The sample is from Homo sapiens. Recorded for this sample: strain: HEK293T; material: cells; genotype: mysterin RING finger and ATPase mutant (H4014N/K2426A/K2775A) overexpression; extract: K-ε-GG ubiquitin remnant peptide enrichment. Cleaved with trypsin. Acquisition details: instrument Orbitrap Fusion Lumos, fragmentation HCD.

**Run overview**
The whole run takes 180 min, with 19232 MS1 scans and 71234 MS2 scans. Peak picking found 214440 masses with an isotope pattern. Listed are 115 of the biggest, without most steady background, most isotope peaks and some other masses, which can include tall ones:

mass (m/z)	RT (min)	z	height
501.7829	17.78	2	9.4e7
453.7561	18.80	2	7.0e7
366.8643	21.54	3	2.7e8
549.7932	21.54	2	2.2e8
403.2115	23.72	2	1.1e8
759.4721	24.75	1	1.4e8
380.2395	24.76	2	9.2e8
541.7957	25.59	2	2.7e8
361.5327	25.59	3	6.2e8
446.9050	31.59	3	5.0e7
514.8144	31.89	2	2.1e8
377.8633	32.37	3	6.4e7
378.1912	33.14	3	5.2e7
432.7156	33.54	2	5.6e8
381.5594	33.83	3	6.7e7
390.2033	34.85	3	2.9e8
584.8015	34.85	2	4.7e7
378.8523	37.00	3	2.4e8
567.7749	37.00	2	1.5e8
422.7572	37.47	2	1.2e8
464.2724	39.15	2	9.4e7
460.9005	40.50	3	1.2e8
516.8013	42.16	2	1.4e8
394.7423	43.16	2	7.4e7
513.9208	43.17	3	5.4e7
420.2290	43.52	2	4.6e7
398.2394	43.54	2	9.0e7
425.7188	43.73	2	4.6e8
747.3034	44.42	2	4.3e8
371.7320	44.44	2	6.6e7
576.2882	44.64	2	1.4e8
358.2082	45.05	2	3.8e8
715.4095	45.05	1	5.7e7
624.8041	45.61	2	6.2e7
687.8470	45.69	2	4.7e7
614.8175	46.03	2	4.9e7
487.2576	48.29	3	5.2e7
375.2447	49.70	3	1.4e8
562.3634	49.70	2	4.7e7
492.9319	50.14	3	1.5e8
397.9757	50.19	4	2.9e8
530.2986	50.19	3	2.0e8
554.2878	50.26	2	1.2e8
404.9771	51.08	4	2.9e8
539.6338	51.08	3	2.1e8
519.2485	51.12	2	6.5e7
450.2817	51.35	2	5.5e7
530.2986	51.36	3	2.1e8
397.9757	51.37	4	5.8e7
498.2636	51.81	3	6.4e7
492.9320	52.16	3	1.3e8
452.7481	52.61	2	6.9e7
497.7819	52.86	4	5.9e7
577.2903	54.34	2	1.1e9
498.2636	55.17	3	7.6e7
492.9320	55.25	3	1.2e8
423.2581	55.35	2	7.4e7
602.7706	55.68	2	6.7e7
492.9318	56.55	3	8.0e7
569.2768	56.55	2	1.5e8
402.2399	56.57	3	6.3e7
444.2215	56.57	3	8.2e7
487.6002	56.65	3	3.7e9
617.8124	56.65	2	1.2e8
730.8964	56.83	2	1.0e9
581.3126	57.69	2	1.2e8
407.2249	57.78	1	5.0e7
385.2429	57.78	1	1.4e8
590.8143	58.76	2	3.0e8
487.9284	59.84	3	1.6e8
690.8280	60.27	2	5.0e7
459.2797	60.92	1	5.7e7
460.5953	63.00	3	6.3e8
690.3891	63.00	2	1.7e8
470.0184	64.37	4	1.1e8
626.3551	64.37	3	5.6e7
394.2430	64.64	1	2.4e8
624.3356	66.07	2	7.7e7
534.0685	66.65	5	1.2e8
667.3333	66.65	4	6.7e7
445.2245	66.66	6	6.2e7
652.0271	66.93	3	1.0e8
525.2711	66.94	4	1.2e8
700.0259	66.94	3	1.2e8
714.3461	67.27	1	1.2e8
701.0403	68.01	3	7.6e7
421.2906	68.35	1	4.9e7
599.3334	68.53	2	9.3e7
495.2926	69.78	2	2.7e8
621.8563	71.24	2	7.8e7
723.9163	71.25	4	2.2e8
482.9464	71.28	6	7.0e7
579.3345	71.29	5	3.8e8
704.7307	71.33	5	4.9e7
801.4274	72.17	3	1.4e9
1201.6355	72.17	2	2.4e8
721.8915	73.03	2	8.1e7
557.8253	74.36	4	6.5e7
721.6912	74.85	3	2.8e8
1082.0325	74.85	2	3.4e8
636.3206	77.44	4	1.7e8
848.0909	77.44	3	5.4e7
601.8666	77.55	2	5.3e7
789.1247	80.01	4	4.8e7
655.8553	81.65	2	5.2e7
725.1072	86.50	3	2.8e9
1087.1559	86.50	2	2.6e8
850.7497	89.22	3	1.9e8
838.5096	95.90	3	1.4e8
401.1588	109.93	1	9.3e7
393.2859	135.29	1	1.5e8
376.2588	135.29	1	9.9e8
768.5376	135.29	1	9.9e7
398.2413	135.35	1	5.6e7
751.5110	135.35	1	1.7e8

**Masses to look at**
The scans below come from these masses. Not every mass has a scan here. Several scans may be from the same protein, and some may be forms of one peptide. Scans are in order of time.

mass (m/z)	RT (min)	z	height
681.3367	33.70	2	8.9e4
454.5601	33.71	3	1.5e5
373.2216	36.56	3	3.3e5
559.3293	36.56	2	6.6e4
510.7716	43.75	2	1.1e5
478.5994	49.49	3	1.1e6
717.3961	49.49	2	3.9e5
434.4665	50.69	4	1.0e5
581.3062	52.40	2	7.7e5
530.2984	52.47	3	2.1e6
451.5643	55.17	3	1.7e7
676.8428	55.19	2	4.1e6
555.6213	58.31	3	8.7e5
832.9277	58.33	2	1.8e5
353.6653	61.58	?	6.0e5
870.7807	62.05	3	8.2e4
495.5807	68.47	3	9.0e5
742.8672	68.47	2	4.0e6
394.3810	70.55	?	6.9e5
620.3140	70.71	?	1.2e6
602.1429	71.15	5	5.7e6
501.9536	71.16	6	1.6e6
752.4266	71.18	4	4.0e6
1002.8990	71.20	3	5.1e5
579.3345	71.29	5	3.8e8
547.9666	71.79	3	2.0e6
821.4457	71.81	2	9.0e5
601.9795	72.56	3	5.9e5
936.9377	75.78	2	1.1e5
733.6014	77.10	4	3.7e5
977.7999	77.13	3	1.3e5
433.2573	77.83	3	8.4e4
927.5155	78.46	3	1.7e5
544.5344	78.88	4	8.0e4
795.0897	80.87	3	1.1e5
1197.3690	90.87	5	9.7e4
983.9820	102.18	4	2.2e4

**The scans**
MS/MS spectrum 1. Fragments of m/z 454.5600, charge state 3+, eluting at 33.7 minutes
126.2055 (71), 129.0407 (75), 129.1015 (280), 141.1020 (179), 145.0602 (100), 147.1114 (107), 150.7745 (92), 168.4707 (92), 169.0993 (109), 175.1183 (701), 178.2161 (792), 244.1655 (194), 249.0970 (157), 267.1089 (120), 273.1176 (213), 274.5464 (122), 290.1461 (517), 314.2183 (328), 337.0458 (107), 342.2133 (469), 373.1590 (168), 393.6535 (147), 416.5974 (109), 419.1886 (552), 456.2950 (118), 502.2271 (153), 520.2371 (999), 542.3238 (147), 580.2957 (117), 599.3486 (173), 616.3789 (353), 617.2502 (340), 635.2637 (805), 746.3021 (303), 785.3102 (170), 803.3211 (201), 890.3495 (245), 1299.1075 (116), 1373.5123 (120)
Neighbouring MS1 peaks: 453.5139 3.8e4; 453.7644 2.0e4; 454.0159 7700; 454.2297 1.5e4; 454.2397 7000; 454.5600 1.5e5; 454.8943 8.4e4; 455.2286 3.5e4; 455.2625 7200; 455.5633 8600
Proposed peptide: K[GG]VLSGQDTEDR
P(correct): 0.99
Annotation: 145.0602 -> int SG | 175.1183 -> y1 | 273.1176 -> y2-NH3 | 290.1461 -> y2 | 314.2183 -> a2 | 342.2133 -> b2 | 373.1590 -> y6-H2O^2+ | 419.1886 -> y3 | 502.2271 -> y4-H2O | 520.2371 -> y4 | 542.3238 -> b4 | 599.3486 -> b5 | 617.2502 -> y5-H2O | 635.2637 -> y5 | 746.3021 -> y6-NH3 | 803.3211 -> y7-NH3 | 890.3495 -> y8-NH3

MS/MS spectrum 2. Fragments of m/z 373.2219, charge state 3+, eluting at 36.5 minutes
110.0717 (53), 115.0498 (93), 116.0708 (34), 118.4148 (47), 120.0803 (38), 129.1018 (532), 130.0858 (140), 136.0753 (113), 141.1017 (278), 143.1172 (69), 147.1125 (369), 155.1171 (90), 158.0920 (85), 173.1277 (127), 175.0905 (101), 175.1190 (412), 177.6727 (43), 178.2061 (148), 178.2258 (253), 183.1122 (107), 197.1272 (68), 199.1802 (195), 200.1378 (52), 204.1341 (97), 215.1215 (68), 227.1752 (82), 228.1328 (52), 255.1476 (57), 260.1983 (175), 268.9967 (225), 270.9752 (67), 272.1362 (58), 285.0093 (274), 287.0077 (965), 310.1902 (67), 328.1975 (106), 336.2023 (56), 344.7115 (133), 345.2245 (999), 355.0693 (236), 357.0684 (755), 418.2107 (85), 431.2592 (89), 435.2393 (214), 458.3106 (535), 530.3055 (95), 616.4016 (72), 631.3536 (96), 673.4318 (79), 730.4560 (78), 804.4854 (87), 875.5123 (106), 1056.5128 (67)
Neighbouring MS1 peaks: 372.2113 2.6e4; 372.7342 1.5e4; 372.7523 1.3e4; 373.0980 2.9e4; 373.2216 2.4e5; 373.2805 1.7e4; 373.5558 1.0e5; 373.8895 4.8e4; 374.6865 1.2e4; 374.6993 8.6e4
Proposed peptide: KAMSK[GG]LGLR
P(correct): 0.99
Annotation: 158.0920 -> y1-NH3 | 175.1190 -> y1 | 183.1122 -> b2-NH3 | 200.1378 -> b2 | 328.1975 -> y3-NH3 | 345.2245 -> y3 | 418.2107 -> b4 | 458.3106 -> y4

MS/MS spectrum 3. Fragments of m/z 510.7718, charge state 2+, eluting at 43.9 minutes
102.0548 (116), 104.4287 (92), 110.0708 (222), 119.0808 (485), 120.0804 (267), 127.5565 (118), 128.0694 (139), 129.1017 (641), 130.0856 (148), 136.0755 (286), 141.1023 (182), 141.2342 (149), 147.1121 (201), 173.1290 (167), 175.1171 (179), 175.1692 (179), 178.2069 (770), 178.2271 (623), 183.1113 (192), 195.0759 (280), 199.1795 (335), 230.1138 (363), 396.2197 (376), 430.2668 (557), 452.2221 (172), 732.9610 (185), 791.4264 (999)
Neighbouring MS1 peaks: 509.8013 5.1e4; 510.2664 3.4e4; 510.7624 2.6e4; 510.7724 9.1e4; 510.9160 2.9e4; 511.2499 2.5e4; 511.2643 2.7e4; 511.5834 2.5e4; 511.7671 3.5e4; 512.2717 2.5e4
Proposed peptide: TQPTYPSVK
P(correct): 0.65
Annotation: 129.1017 -> y1-H2O | 130.0856 -> y1-NH3 | 136.0755 -> imm(Y) | 147.1121 -> y1 | 230.1138 -> b2 | 396.2197 -> y7^2+ | 430.2668 -> y4 | 791.4264 -> y7

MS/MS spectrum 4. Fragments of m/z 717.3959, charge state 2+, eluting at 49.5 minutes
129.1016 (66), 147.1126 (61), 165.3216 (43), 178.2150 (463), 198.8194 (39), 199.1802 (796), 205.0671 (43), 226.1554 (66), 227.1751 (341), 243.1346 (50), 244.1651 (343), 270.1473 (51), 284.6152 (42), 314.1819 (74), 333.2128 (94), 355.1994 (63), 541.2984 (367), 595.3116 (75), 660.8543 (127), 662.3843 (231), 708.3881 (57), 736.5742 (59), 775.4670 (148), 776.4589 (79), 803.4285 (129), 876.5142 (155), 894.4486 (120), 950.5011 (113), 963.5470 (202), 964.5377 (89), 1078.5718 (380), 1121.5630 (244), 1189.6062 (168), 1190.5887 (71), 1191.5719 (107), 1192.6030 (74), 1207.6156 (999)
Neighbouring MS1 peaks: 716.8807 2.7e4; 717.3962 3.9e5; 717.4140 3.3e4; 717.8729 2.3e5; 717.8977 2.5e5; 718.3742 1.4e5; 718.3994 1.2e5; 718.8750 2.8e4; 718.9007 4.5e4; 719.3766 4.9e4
Proposed peptide: LIEDSTLSK[GG]SVK
P(correct): 0.99
Annotation: 129.1016 -> y1-H2O | 147.1126 -> y1 | 199.1802 -> a2 | 227.1751 -> b2 | 243.1346 -> int IE | 333.2128 -> y3 | 595.3116 -> y10-H2O^2+ | 660.8543 -> y11^2+ | 662.3843 -> y5 | 708.3881 -> p-H2O^2+ | 775.4670 -> y6 | 876.5142 -> y7 | 963.5470 -> y8 | 1078.5718 -> y9 | 1189.6062 -> y10-H2O | 1190.5887 -> y10-NH3 | 1207.6156 -> y10

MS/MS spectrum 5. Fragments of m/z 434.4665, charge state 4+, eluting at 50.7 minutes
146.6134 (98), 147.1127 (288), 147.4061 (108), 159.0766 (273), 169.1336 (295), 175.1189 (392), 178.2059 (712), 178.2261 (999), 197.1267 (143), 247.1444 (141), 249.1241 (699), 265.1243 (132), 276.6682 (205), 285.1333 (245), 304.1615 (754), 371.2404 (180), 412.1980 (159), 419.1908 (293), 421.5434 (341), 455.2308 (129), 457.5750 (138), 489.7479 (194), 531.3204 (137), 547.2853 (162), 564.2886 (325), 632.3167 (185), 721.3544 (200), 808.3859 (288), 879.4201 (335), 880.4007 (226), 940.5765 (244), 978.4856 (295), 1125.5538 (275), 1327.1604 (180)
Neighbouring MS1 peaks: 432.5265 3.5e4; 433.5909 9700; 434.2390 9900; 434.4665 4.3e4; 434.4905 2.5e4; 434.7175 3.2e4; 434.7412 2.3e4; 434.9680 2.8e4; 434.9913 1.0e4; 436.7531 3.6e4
Proposed peptide: FEPVHFVASSSKDER
P(correct): 0.99
Annotation: 159.0766 -> int AS | 175.1189 -> y1 | 247.1444 -> int FV | 249.1241 -> a2 | 285.1333 -> int HF | 304.1615 -> y2 | 419.1908 -> y3 | 421.5434 -> y11^3+ | 455.2308 -> b4-H2O | 489.7479 -> y9^2+ | 547.2853 -> y4 | 721.3544 -> y6 | 808.3859 -> y7 | 879.4201 -> y8 | 978.4856 -> y9 | 1125.5538 -> y10

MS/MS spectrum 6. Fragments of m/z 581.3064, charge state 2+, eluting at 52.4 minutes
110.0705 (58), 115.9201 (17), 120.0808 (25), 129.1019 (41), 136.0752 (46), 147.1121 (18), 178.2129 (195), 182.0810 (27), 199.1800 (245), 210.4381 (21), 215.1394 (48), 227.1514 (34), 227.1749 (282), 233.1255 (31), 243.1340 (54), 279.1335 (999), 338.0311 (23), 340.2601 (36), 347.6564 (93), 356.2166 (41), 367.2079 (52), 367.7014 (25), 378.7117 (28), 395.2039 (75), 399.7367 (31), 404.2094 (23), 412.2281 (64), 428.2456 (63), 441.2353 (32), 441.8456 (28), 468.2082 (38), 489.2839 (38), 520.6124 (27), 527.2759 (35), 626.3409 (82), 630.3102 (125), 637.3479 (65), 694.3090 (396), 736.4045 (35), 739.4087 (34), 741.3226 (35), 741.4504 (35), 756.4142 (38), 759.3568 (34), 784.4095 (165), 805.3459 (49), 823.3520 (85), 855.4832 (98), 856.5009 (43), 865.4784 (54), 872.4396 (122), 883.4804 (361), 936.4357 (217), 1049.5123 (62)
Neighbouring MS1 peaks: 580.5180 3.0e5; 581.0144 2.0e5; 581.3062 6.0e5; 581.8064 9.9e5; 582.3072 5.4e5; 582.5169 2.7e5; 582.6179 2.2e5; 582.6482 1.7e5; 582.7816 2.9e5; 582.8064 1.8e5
Proposed peptide: unknown

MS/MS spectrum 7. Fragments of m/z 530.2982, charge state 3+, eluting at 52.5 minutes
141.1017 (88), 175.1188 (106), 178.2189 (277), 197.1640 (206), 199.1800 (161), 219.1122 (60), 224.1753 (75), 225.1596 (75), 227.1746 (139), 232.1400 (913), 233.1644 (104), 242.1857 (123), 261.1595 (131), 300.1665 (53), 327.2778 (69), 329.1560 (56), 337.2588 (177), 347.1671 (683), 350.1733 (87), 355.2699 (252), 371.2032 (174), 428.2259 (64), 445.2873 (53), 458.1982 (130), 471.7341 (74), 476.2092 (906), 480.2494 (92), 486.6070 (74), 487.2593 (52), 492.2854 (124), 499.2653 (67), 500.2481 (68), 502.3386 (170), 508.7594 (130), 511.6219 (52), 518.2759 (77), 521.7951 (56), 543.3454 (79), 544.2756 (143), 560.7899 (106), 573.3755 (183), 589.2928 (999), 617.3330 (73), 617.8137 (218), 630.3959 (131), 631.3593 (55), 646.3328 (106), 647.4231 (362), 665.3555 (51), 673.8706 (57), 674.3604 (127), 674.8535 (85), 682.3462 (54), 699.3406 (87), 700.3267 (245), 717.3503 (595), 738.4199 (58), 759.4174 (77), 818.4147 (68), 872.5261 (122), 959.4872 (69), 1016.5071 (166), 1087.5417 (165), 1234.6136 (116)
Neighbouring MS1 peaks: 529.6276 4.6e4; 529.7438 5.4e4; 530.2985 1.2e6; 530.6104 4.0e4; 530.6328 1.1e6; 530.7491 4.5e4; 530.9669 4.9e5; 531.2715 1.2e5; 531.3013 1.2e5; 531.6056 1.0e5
Proposed peptide: no reliable match

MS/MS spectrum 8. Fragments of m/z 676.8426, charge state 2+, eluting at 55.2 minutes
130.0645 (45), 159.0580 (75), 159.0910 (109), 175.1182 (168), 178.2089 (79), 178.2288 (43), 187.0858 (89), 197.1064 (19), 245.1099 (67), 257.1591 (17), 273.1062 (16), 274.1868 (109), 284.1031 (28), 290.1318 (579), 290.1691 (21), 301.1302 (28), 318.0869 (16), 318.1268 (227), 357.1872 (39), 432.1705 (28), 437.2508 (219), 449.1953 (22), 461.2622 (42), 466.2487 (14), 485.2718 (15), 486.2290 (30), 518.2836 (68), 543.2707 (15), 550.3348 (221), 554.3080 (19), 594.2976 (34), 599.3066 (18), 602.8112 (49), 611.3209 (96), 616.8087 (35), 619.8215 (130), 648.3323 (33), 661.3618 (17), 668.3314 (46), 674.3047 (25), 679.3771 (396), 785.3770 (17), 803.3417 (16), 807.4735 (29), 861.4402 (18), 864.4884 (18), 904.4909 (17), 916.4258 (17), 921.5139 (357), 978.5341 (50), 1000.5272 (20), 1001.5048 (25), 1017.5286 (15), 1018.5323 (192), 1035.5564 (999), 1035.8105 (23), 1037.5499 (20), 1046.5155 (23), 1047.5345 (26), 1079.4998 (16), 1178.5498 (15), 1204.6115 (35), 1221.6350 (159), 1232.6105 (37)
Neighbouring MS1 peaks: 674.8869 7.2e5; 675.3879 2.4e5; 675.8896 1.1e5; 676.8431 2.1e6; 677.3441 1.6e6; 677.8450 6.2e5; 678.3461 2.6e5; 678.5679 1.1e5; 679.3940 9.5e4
Proposed peptide: MWNK[GG]ELYVR
P(correct): 0.99
Annotation: 159.0910 -> imm(W) | 175.1182 -> y1 | 257.1591 -> y2-NH3 | 274.1868 -> y2 | 290.1318 -> a2 | 301.1302 -> int WN | 318.1268 -> b2 | 357.1872 -> int NK[GG] | 432.1705 -> b3 | 437.2508 -> y3 | 461.2622 -> y6^2+ | 485.2718 -> int K[GG]EL | 486.2290 -> int NK[GG]E | 518.2836 -> y7^2+ | 543.2707 -> int WNK[GG] | 550.3348 -> y4 | 602.8112 -> y8-NH3^2+ | 611.3209 -> y8^2+ | 648.3323 -> int K[GG]ELY | 661.3618 -> y5-H2O | 668.3314 -> p-NH3^2+ | 674.3047 -> b4 | 679.3771 -> y5 | 803.3417 -> b5 | 904.4909 -> y6-NH3 | 916.4258 -> b6 | 921.5139 -> y6 | 1018.5323 -> y7-NH3 | 1035.5564 -> y7 | 1079.4998 -> b7 | 1178.5498 -> b8 | 1204.6115 -> y8-NH3 | 1221.6350 -> y8

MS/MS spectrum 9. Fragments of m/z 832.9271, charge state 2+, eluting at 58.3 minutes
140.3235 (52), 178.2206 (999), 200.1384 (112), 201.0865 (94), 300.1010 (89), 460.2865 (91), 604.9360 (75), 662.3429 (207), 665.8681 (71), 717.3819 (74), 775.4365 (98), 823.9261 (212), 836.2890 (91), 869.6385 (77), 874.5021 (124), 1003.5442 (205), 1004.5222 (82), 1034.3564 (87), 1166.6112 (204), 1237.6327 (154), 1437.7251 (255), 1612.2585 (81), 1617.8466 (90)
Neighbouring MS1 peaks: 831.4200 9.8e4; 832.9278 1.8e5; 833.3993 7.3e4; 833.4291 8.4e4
Proposed peptide: QVAEAYEVLSDAK[GG]K
P(correct): 0.90
Competing matches: QVAEAYEVLSDAKK[GG] 0.05
Same sequence; the site is what is uncertain.
Annotation for the first candidate: 200.1384 -> a2 | 201.0865 -> int AE | 460.2865 -> y3 | 662.3429 -> y5 | 775.4365 -> y6 | 823.9261 -> p-H2O^2+ | 874.5021 -> y7 | 1003.5442 -> y8 | 1166.6112 -> y9 | 1237.6327 -> y10 | 1437.7251 -> y12

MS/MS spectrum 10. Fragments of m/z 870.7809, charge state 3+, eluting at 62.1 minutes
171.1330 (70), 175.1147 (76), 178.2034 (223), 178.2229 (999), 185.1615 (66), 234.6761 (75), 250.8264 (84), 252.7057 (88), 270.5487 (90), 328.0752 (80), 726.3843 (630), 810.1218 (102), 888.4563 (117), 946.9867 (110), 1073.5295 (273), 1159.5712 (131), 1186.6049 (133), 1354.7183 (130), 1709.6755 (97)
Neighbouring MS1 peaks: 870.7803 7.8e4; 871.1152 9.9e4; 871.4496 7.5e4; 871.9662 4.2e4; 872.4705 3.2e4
Proposed peptide: FLQK[GG]SPEQSPPAINANTLQQER
P(correct): 0.90
Annotation: 726.3843 -> y13^2+ | 888.4563 -> y7 | 946.9867 -> y17^2+ | 1073.5295 -> y9 | 1159.5712 -> b9 | 1186.6049 -> y10 | 1354.7183 -> y12

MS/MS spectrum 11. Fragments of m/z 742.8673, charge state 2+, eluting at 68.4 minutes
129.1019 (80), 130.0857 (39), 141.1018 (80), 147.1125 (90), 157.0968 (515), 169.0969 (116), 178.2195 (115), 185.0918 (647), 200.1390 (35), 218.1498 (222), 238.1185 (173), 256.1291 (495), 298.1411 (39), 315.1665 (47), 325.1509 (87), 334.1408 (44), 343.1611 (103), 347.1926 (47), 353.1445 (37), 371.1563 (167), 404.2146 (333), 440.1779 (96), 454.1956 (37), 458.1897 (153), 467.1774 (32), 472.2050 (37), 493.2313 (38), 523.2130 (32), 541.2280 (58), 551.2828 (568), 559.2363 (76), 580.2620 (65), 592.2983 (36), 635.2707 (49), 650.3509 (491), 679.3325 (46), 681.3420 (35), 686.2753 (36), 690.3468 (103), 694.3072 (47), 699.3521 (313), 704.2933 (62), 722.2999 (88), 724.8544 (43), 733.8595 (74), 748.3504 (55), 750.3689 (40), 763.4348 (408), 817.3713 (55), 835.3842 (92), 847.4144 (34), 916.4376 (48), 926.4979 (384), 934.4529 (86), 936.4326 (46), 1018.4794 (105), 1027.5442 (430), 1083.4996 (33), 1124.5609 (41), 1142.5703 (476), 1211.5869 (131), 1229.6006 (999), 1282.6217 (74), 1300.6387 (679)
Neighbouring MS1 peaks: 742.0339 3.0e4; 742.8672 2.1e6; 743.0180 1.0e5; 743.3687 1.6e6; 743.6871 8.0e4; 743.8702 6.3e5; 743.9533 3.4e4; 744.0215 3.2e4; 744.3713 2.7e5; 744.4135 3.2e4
Proposed peptide: SPASDTYIVFGEAK
P(correct): 0.99
Annotation: 129.1019 -> y1-H2O | 130.0857 -> y1-NH3 | 141.1018 -> int PA-CO | 147.1125 -> y1 | 157.0968 -> a2 | 169.0969 -> int PA | 185.0918 -> b2 | 200.1390 -> y2-H2O | 218.1498 -> y2 | 238.1185 -> b3-H2O | 256.1291 -> b3 | 315.1665 -> a4 | 325.1509 -> b4-H2O | 334.1408 -> int FGE | 343.1611 -> b4 | 347.1926 -> y3 | 371.1563 -> int PASD | 404.2146 -> y4 | 440.1779 -> b5-H2O | 458.1897 -> b5 | 467.1774 -> int SDTY | 472.2050 -> int PASDT | 493.2313 -> int DTYI | 541.2280 -> b6-H2O | 551.2828 -> y5 | 559.2363 -> b6 | 635.2707 -> int PASDTY | 650.3509 -> y6 | 690.3468 -> y13-H2O^2+ | 694.3072 -> a7 | 699.3521 -> y13^2+ | 704.2933 -> b7-H2O | 722.2999 -> b7 | 733.8595 -> p-H2O^2+ | 763.4348 -> y7 | 817.3713 -> b8-H2O | 835.3842 -> b8 | 916.4376 -> b9-H2O | 926.4979 -> y8 | 934.4529 -> b9 | 1027.5442 -> y9 | 1124.5609 -> y10-H2O | 1142.5703 -> y10 | 1211.5869 -> y11-H2O | 1229.6006 -> y11 | 1282.6217 -> y12-H2O | 1300.6387 -> y12

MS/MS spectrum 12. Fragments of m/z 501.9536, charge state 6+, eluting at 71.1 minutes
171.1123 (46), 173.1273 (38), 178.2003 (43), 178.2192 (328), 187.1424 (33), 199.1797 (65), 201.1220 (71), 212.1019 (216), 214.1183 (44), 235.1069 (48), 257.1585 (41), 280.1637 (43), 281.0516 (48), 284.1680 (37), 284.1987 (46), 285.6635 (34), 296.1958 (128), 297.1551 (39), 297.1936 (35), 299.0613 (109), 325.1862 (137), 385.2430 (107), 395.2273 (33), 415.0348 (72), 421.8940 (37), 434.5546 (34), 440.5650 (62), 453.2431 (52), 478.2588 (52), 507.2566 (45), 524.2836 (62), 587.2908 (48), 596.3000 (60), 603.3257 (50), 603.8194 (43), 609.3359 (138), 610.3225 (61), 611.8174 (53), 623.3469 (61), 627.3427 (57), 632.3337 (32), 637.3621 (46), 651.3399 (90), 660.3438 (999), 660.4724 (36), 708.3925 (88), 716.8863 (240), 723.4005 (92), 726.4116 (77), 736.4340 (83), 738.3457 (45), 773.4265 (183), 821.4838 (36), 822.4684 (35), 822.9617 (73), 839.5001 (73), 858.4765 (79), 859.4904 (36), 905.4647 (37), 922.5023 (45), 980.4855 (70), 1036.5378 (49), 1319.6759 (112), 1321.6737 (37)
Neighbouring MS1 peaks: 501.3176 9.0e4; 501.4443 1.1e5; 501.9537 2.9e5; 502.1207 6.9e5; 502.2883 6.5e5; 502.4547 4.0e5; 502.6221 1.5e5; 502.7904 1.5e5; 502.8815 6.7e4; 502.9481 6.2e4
Proposed peptide: VTIAQGGVLPNIQAVLLPK[GG]K[GG]TESHHK
P(correct): 0.90
Annotation: 171.1123 -> int AV | 173.1273 -> a2 | 201.1220 -> b2 | 212.1019 -> int PN | 214.1183 -> int GGV | 284.1680 -> y2 | 296.1958 -> b3-H2O | 325.1862 -> int LPN | 385.2430 -> b4 | 440.5650 -> y9^3+ | 453.2431 -> int PNIQ | 478.2588 -> y10^3+ | 524.2836 -> int PNIQA | 609.3359 -> b7-H2O | 610.3225 -> b7-NH3 | 611.8174 -> y8^2+ | 623.3469 -> int PNIQAV | 627.3427 -> b7 | 651.3399 -> y9-H2O^2+ | 660.3438 -> y9^2+ | 708.3925 -> b8-H2O | 716.8863 -> y10^2+ | 723.4005 -> y17^3+ | 726.4116 -> b8 | 738.3457 -> y6 | 773.4265 -> y11^2+ | 821.4838 -> b9-H2O | 822.4684 -> b9-NH3 | 822.9617 -> y12^2+ | 839.5001 -> b9 | 858.4765 -> y13^2+ | 922.5023 -> y14^2+ | 980.4855 -> y7 | 1319.6759 -> y9

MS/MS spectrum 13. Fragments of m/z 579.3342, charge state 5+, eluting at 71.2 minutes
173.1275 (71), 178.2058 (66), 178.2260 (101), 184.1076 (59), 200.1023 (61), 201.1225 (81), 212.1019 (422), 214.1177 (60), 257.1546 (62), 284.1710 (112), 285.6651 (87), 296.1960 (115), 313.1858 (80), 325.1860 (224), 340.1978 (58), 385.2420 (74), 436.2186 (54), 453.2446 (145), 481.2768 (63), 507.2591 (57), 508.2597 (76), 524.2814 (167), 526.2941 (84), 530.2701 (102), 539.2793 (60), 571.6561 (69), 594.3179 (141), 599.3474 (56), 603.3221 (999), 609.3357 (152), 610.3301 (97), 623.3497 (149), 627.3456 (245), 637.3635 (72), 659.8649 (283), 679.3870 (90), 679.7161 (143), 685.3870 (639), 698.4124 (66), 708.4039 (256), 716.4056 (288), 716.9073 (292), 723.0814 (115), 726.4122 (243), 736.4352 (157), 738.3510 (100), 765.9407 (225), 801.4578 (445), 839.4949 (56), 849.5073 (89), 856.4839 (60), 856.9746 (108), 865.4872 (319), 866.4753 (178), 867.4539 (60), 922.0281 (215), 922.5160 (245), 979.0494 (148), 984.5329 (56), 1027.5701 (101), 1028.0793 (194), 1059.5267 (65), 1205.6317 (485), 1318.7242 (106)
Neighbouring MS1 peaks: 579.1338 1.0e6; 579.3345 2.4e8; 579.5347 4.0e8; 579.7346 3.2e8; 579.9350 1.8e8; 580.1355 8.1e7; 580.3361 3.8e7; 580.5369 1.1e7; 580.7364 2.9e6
Against scan 12, this peptide measures about 114.04 Da lighter. Recurring here: that scan's b2, b4, b7, b8, b9, y2 and y6. Shifted by that mass, divided by the ion's charge: scan 12's y9 to 1205.6317, y9^2+ to 603.3221, y10^2+ to 659.8649, y11^2+ to 716.4056, y12^2+ to 765.9407.
Proposed peptide: VTIAQGGVLPNIQAVLLPK[GG]KTESHHK
P(correct): 0.70
Competing matches: VTIAQGGVLPNIQAVLLPKK[GG]TESHHK 0.30
Same sequence; the site is what is uncertain.
Annotation for the first candidate: 173.1275 -> a2 | 184.1076 -> int PN-CO | 200.1023 -> int AQ | 201.1225 -> b2 | 212.1019 -> int PN | 214.1177 -> int GGV | 284.1710 -> y2 | 296.1960 -> b3-H2O | 313.1858 -> int IAQ | 325.1860 -> int LPN | 340.1978 -> int PK[GG] | 385.2420 -> b4 | 453.2446 -> int PNIQ | 508.2597 -> y4 | 524.2814 -> int PNIQA | 594.3179 -> y9-H2O^2+ | 599.3474 -> a7 | 603.3221 -> y9^2+ | 609.3357 -> b7-H2O | 623.3497 -> int PNIQAV | 627.3456 -> b7 | 659.8649 -> y10^2+ | 685.3870 -> y17^3+ | 708.4039 -> b8-H2O | 716.4056 -> y11^2+ | 716.9073 -> y11^2+ isotope | 723.0814 -> y18^3+ | 726.4122 -> b8 | 738.3510 -> y6 | 765.9407 -> y12^2+ | 801.4578 -> y13^2+ | 839.4949 -> b9 | 856.4839 -> y14-H2O^2+ | 856.9746 -> y14-NH3^2+ | 865.4872 -> y14^2+ | 922.0281 -> y15^2+ | 979.0494 -> y16^2+ | 1027.5701 -> y17^2+ | 1028.0793 -> y17^2+ isotope | 1205.6317 -> y9 | 1318.7242 -> y10

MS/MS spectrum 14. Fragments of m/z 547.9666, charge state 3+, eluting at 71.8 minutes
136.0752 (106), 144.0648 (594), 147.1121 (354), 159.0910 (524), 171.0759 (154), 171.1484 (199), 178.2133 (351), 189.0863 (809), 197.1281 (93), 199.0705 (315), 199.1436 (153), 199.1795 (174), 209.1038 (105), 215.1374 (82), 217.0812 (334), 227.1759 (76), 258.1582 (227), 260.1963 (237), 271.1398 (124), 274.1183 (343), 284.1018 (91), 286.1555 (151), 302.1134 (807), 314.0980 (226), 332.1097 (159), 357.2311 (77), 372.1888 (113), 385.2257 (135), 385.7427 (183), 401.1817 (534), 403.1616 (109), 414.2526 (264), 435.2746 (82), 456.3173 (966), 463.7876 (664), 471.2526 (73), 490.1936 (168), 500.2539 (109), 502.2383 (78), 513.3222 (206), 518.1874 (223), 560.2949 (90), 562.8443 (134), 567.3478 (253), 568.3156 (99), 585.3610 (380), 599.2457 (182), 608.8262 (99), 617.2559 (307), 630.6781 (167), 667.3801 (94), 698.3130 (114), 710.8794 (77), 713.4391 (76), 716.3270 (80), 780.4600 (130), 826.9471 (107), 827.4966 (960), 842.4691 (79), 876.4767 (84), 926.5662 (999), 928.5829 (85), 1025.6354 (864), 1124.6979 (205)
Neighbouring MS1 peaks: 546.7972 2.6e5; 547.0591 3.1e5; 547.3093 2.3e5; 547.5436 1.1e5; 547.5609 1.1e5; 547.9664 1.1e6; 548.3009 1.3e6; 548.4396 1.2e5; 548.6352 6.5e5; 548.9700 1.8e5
Proposed peptide: DTDWVVVK[GG]EPVIK
P(correct): 0.99
Annotation: 147.1121 -> y1 | 159.0910 -> imm(W) | 171.1484 -> int VV-CO | 189.0863 -> a2 | 197.1281 -> int PV | 199.0705 -> b2-H2O | 199.1436 -> int VV | 217.0812 -> b2 | 258.1582 -> int WV-CO | 260.1963 -> y2 | 274.1183 -> int DW-CO | 286.1555 -> int WV | 302.1134 -> int DW | 314.0980 -> b3-H2O | 332.1097 -> b3 | 372.1888 -> int K[GG]E | 385.2257 -> int WVV | 401.1817 -> int DWV | 403.1616 -> int TDW | 414.2526 -> y6^2+ | 456.3173 -> y4 | 463.7876 -> y7^2+ | 471.2526 -> int VK[GG]E | 490.1936 -> a4 | 513.3222 -> y8^2+ | 518.1874 -> b4 | 567.3478 -> y5-H2O | 585.3610 -> y5 | 599.2457 -> b5-H2O | 617.2559 -> b5 | 698.3130 -> b6-H2O | 716.3270 -> b6 | 827.4966 -> y6 | 926.5662 -> y7 | 1025.6354 -> y8 | 1124.6979 -> y9

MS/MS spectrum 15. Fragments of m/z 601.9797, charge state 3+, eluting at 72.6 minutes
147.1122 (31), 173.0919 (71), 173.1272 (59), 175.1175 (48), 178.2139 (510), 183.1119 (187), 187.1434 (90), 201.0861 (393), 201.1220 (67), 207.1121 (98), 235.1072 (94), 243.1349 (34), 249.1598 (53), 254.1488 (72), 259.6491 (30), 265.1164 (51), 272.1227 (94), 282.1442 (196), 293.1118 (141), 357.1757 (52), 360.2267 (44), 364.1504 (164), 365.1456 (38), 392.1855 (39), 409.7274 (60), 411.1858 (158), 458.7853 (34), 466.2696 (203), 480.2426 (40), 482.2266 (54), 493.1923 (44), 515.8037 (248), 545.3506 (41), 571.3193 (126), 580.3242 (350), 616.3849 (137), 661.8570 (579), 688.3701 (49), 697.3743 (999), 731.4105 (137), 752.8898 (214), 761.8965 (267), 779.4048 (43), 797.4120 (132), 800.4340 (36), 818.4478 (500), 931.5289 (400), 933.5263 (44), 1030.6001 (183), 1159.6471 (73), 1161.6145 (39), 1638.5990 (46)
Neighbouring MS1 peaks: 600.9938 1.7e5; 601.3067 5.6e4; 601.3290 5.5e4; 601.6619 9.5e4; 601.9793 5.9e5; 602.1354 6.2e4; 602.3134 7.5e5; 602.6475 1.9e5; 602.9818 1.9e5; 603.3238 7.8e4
Proposed peptide: [Gln->pyro-Glu]-QVAEAYEVLSDAKK[GG]R
P(correct): 0.50
Competing matches: [Gln->pyro-Glu]-QVAEAYEVLSDAK[GG]KR 0.45
Same sequence; the site is what is uncertain.
Annotation for the first candidate: 173.0919 -> int AE-CO | 173.1272 -> int LS-CO | 175.1175 -> y1 | 183.1119 -> a2 | 201.0861 -> int AE | 201.1220 -> int LS | 207.1121 -> int AY-CO | 235.1072 -> int AY | 254.1488 -> a3 | 265.1164 -> b3-NH3 | 272.1227 -> int AEA | 282.1442 -> b3 | 293.1118 -> int YE | 364.1504 -> int EAY | 409.7274 -> y6^2+ | 411.1858 -> b4 | 466.2696 -> y7^2+ | 482.2266 -> b5 | 493.1923 -> int EAYE | 515.8037 -> y8^2+ | 545.3506 -> y3 | 571.3193 -> y9-H2O^2+ | 580.3242 -> y9^2+ | 616.3849 -> y4 | 661.8570 -> y10^2+ | 688.3701 -> y11-H2O^2+ | 697.3743 -> y11^2+ | 731.4105 -> y5 | 752.8898 -> y12-H2O^2+ | 761.8965 -> y12^2+ | 797.4120 -> y13^2+ | 800.4340 -> y6-H2O | 818.4478 -> y6 | 931.5289 -> y7 | 1030.6001 -> y8 | 1159.6471 -> y9

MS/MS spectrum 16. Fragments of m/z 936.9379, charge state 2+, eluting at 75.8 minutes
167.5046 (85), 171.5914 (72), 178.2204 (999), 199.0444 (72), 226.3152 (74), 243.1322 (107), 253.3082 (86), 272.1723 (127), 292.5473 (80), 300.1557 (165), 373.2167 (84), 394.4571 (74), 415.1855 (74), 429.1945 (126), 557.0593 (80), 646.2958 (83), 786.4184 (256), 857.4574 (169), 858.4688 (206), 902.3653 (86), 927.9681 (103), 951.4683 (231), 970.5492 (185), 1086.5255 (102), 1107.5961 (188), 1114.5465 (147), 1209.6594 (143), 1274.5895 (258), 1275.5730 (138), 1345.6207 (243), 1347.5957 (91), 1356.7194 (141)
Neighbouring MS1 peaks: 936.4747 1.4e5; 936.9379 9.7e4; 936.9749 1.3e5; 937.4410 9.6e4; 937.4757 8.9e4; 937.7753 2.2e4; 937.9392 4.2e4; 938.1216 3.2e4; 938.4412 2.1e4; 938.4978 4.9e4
Proposed peptide: ADIEVAC[Carbamidomethyl]YGYEGIDAVK
P(correct): 0.90
Annotation: 300.1557 -> b3 | 415.1855 -> int EGID | 429.1945 -> b4 | 951.4683 -> y9 | 1114.5465 -> y10 | 1274.5895 -> y11 | 1345.6207 -> y12

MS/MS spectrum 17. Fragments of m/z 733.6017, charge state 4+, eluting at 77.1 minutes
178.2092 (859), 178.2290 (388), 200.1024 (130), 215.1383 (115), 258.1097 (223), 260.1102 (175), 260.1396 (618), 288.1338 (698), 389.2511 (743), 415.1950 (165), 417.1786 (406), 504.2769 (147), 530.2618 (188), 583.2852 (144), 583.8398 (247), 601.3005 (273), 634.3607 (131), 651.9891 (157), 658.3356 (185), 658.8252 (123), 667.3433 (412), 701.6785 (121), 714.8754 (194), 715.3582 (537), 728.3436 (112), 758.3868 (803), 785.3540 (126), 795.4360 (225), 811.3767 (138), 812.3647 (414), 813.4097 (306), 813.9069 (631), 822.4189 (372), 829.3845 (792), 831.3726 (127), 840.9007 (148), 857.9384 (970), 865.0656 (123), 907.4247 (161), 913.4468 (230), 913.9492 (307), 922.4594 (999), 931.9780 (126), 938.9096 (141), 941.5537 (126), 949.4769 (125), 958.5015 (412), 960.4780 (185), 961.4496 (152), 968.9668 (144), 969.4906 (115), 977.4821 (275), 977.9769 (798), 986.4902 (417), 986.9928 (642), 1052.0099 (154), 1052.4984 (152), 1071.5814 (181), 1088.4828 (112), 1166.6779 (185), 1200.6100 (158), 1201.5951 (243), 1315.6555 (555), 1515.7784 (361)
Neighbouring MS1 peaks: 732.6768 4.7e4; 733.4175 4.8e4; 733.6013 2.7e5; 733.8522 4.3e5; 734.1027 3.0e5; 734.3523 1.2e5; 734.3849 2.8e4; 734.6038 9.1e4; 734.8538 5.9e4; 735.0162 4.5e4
Proposed peptide: TWELANNMQEAQSIDEIYKYDK[GG]K
P(correct): 0.98
Annotation: 200.1024 -> int AQ | 258.1097 -> int QE | 260.1396 -> a2 | 288.1338 -> b2 | 389.2511 -> y2 | 417.1786 -> b3 | 504.2769 -> y3 | 530.2618 -> b4 | 583.2852 -> b5-H2O | 601.3005 -> b5 | 658.3356 -> y9^2+ | 667.3433 -> y4 | 701.6785 -> y16^3+ | 714.8754 -> y10^2+ | 758.3868 -> y11^2+ | 795.4360 -> y5 | 811.3767 -> b7-H2O | 812.3647 -> b7-NH3 | 813.4097 -> y12-H2O^2+ | 813.9069 -> y12-NH3^2+ | 822.4189 -> y12^2+ | 829.3845 -> b7 | 857.9384 -> y13^2+ | 913.4468 -> y14-H2O^2+ | 913.9492 -> y14-NH3^2+ | 922.4594 -> y14^2+ | 958.5015 -> y6 | 977.4821 -> y15-H2O^2+ | 977.9769 -> y15-NH3^2+ | 986.4902 -> y15^2+ | 986.9928 -> y15^2+ isotope | 1052.0099 -> y16^2+ | 1071.5814 -> y7 | 1088.4828 -> b9 | 1315.6555 -> y9 | 1515.7784 -> y11

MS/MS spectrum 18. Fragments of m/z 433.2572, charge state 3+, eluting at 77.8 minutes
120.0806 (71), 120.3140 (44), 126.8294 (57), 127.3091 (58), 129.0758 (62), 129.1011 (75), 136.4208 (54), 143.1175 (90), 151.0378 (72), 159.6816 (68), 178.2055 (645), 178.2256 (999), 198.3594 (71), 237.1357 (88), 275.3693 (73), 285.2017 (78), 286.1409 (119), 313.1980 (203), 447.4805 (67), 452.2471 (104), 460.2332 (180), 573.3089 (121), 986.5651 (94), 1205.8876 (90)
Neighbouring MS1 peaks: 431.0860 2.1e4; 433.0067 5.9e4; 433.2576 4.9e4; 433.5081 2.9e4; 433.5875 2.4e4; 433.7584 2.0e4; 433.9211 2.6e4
Proposed peptide: not identified

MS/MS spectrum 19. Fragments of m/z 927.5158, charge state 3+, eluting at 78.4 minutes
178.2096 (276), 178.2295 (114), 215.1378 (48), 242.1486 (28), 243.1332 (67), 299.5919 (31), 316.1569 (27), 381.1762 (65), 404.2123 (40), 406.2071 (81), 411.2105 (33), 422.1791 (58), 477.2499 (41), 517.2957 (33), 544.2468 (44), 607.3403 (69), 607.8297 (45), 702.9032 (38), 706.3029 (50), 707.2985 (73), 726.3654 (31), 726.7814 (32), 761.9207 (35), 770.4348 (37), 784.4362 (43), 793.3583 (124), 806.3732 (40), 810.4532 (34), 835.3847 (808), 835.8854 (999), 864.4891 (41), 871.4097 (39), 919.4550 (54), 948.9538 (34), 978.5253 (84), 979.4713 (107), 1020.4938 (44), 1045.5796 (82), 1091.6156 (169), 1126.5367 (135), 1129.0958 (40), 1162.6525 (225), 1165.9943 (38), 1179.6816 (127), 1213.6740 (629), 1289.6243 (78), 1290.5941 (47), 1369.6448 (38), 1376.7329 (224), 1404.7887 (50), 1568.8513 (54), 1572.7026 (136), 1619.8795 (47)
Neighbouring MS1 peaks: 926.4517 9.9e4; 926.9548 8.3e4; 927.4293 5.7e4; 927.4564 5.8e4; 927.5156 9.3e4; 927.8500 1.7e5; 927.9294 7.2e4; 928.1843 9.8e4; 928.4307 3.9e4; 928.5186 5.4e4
Proposed peptide: LIAHAGSLTNLAK[GG]YPASTVQILGAEK
P(correct): 0.90
Annotation: 242.1486 -> int LGA | 404.2123 -> y4 | 517.2957 -> y5 | 607.3403 -> y12^2+ | 702.9032 -> b13^2+ | 784.4362 -> b14^2+ | 864.4891 -> b9 | 978.5253 -> b10 | 1045.5796 -> y10 | 1091.6156 -> b11 | 1162.6525 -> b12 | 1213.6740 -> y12 | 1376.7329 -> y13 | 1404.7887 -> b13

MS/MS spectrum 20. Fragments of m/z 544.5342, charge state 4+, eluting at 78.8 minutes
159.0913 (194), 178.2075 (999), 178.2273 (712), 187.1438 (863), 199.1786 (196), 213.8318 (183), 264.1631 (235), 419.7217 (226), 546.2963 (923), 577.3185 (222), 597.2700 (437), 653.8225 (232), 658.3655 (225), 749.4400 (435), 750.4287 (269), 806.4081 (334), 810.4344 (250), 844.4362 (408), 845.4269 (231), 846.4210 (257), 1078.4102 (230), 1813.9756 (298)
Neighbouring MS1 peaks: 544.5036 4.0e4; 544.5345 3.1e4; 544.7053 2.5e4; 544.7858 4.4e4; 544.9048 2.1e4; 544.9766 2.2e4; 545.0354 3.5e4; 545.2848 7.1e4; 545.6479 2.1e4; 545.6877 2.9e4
Proposed peptide: unassigned

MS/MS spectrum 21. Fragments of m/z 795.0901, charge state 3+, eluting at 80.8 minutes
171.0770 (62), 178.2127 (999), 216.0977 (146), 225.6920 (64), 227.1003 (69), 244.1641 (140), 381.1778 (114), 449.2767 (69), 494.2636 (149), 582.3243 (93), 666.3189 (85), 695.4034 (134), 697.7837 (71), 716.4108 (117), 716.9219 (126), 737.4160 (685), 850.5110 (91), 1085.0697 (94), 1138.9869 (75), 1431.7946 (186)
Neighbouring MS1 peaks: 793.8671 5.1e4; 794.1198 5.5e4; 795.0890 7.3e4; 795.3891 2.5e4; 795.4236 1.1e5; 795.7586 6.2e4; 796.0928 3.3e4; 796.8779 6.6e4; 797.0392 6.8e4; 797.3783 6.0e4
Proposed peptide: TNPEYIYAPLK[GG]EIPPADIPK
P(correct): 0.90
Annotation: 216.0977 -> b2 | 244.1641 -> y2 | 381.1778 -> int PPAD | 582.3243 -> int PLK[GG]E | 695.4034 -> int PLK[GG]EI | 716.4108 -> y12^2+ | 737.4160 -> y7 | 850.5110 -> y8 | 1431.7946 -> y12

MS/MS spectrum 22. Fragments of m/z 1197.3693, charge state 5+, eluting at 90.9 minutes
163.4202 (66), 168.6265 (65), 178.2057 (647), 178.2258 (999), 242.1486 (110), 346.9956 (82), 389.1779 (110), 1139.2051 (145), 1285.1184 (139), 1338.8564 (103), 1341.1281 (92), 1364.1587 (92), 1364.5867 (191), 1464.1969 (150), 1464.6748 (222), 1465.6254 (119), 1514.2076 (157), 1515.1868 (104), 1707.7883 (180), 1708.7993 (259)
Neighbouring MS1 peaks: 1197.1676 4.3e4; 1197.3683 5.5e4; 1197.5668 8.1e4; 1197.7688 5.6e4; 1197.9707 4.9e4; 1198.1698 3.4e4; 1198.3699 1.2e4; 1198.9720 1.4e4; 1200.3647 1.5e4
Proposed peptide: no peptide assigned

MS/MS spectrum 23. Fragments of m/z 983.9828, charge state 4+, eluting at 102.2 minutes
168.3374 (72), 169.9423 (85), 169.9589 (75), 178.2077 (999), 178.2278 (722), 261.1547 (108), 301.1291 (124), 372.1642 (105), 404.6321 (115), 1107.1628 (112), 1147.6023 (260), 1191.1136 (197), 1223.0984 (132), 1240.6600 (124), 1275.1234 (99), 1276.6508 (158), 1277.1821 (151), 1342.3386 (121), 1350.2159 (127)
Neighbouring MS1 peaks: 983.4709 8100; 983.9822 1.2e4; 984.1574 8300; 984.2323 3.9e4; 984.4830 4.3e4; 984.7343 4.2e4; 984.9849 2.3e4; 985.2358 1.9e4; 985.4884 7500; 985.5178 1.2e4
Proposed peptide: NWAEVFGEGNMFAVSPVSTFQK[GG]EPHGWVVDLVNK
P(correct): 0.60
Annotation: 261.1547 -> y2 | 301.1291 -> b2 | 372.1642 -> b3 | 1147.6023 -> y19^2+ | 1191.1136 -> y20^2+ | 1240.6600 -> y21^2+

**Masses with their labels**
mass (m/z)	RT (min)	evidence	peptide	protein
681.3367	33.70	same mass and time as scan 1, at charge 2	K[GG]VLSGQDTEDR	SFT2D2
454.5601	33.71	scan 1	K[GG]VLSGQDTEDR	SFT2D2
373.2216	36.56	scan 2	KAMSK[GG]LGLR	NACA (or a close relative)
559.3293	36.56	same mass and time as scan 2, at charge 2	KAMSK[GG]LGLR	NACA (or a close relative)
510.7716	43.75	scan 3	TQPTYPSVK (uncertain)	NKRF, if the peptide is right
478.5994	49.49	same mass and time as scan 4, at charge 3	LIEDSTLSK[GG]SVK	USP24
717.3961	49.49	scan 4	LIEDSTLSK[GG]SVK	USP24
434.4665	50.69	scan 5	FEPVHFVASSSKDER	NKRF
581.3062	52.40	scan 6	unknown	-
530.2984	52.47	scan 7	unknown	-
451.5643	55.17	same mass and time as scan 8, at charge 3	MWNK[GG]ELYVR	USP24
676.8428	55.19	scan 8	MWNK[GG]ELYVR	USP24
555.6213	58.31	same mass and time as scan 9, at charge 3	QVAEAYEVLSDAK[GG]K (site uncertain)	DNAJB6 (or a close relative)
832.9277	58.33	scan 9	QVAEAYEVLSDAK[GG]K (site uncertain)	DNAJB6 (or a close relative)
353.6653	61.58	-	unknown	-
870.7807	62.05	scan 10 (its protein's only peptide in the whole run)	FLQK[GG]SPEQSPPAINANTLQQER	GPR155 (rests on one peptide)
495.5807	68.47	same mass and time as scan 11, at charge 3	SPASDTYIVFGEAK	NACA
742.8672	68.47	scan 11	SPASDTYIVFGEAK	NACA
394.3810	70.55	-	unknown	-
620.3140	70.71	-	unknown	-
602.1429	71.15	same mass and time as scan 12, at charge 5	VTIAQGGVLPNIQAVLLPK[GG]K[GG]TESHHK	H2AC7 (or a close relative)
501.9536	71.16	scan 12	VTIAQGGVLPNIQAVLLPK[GG]K[GG]TESHHK	H2AC7 (or a close relative)
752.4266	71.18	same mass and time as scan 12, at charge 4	VTIAQGGVLPNIQAVLLPK[GG]K[GG]TESHHK	H2AC7 (or a close relative)
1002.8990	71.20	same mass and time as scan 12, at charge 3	VTIAQGGVLPNIQAVLLPK[GG]K[GG]TESHHK	H2AC7 (or a close relative)
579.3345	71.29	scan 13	VTIAQGGVLPNIQAVLLPK[GG]KTESHHK (site uncertain)	H2AC7 (or a close relative)
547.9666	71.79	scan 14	DTDWVVVK[GG]EPVIK	PI4K2A
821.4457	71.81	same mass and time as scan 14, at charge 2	DTDWVVVK[GG]EPVIK	PI4K2A
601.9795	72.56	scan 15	[Gln->pyro-Glu]-QVAEAYEVLSDAKK[GG]R (site uncertain)	DNAJB6 (or a close relative)
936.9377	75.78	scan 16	ADIEVAC[Carbamidomethyl]YGYEGIDAVK	EIF2S1
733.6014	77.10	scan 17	TWELANNMQEAQSIDEIYKYDK[GG]K	COPS5
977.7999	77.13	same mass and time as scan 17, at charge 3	TWELANNMQEAQSIDEIYKYDK[GG]K	COPS5
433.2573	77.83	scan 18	unknown	-
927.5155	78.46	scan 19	LIAHAGSLTNLAK[GG]YPASTVQILGAEK	NOP56
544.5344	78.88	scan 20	unknown	-
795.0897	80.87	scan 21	TNPEYIYAPLK[GG]EIPPADIPK	NKRF
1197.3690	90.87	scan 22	unknown	-
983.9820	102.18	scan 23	NWAEVFGEGNMFAVSPVSTFQK[GG]EPHGWVVDLVNK (uncertain)	USP24, if the peptide is right

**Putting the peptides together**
- Scans 2 and 11: 2 peptides of Nascent polypeptide-associated complex subunit alpha (NACA, Q13765). These scans cover residues 78-86 and 114-127 of its 215 residues. 1 of the peptides could also come from a close relative.
- Scans 4 and 8: 2 peptides of Ubiquitin carboxyl-terminal hydrolase 24 (USP24, Q9UPU5). These scans cover residues 413-424 and 1761-1769 of its 2620 residues. Scan 23 may belong here too.
- Scans 5 and 21: 2 peptides of NF-kappa-B-repressing factor (NKRF, O15226). These scans cover residues 57-71 and 212-231 of its 690 residues. Scan 3 may belong here too.
- Scans 9 and 15: 2 peptides of DnaJ homolog subfamily B member 6 (DNAJB6, O75190). These scans cover residues 48-62 of its 326 residues. Each could also come from a close relative.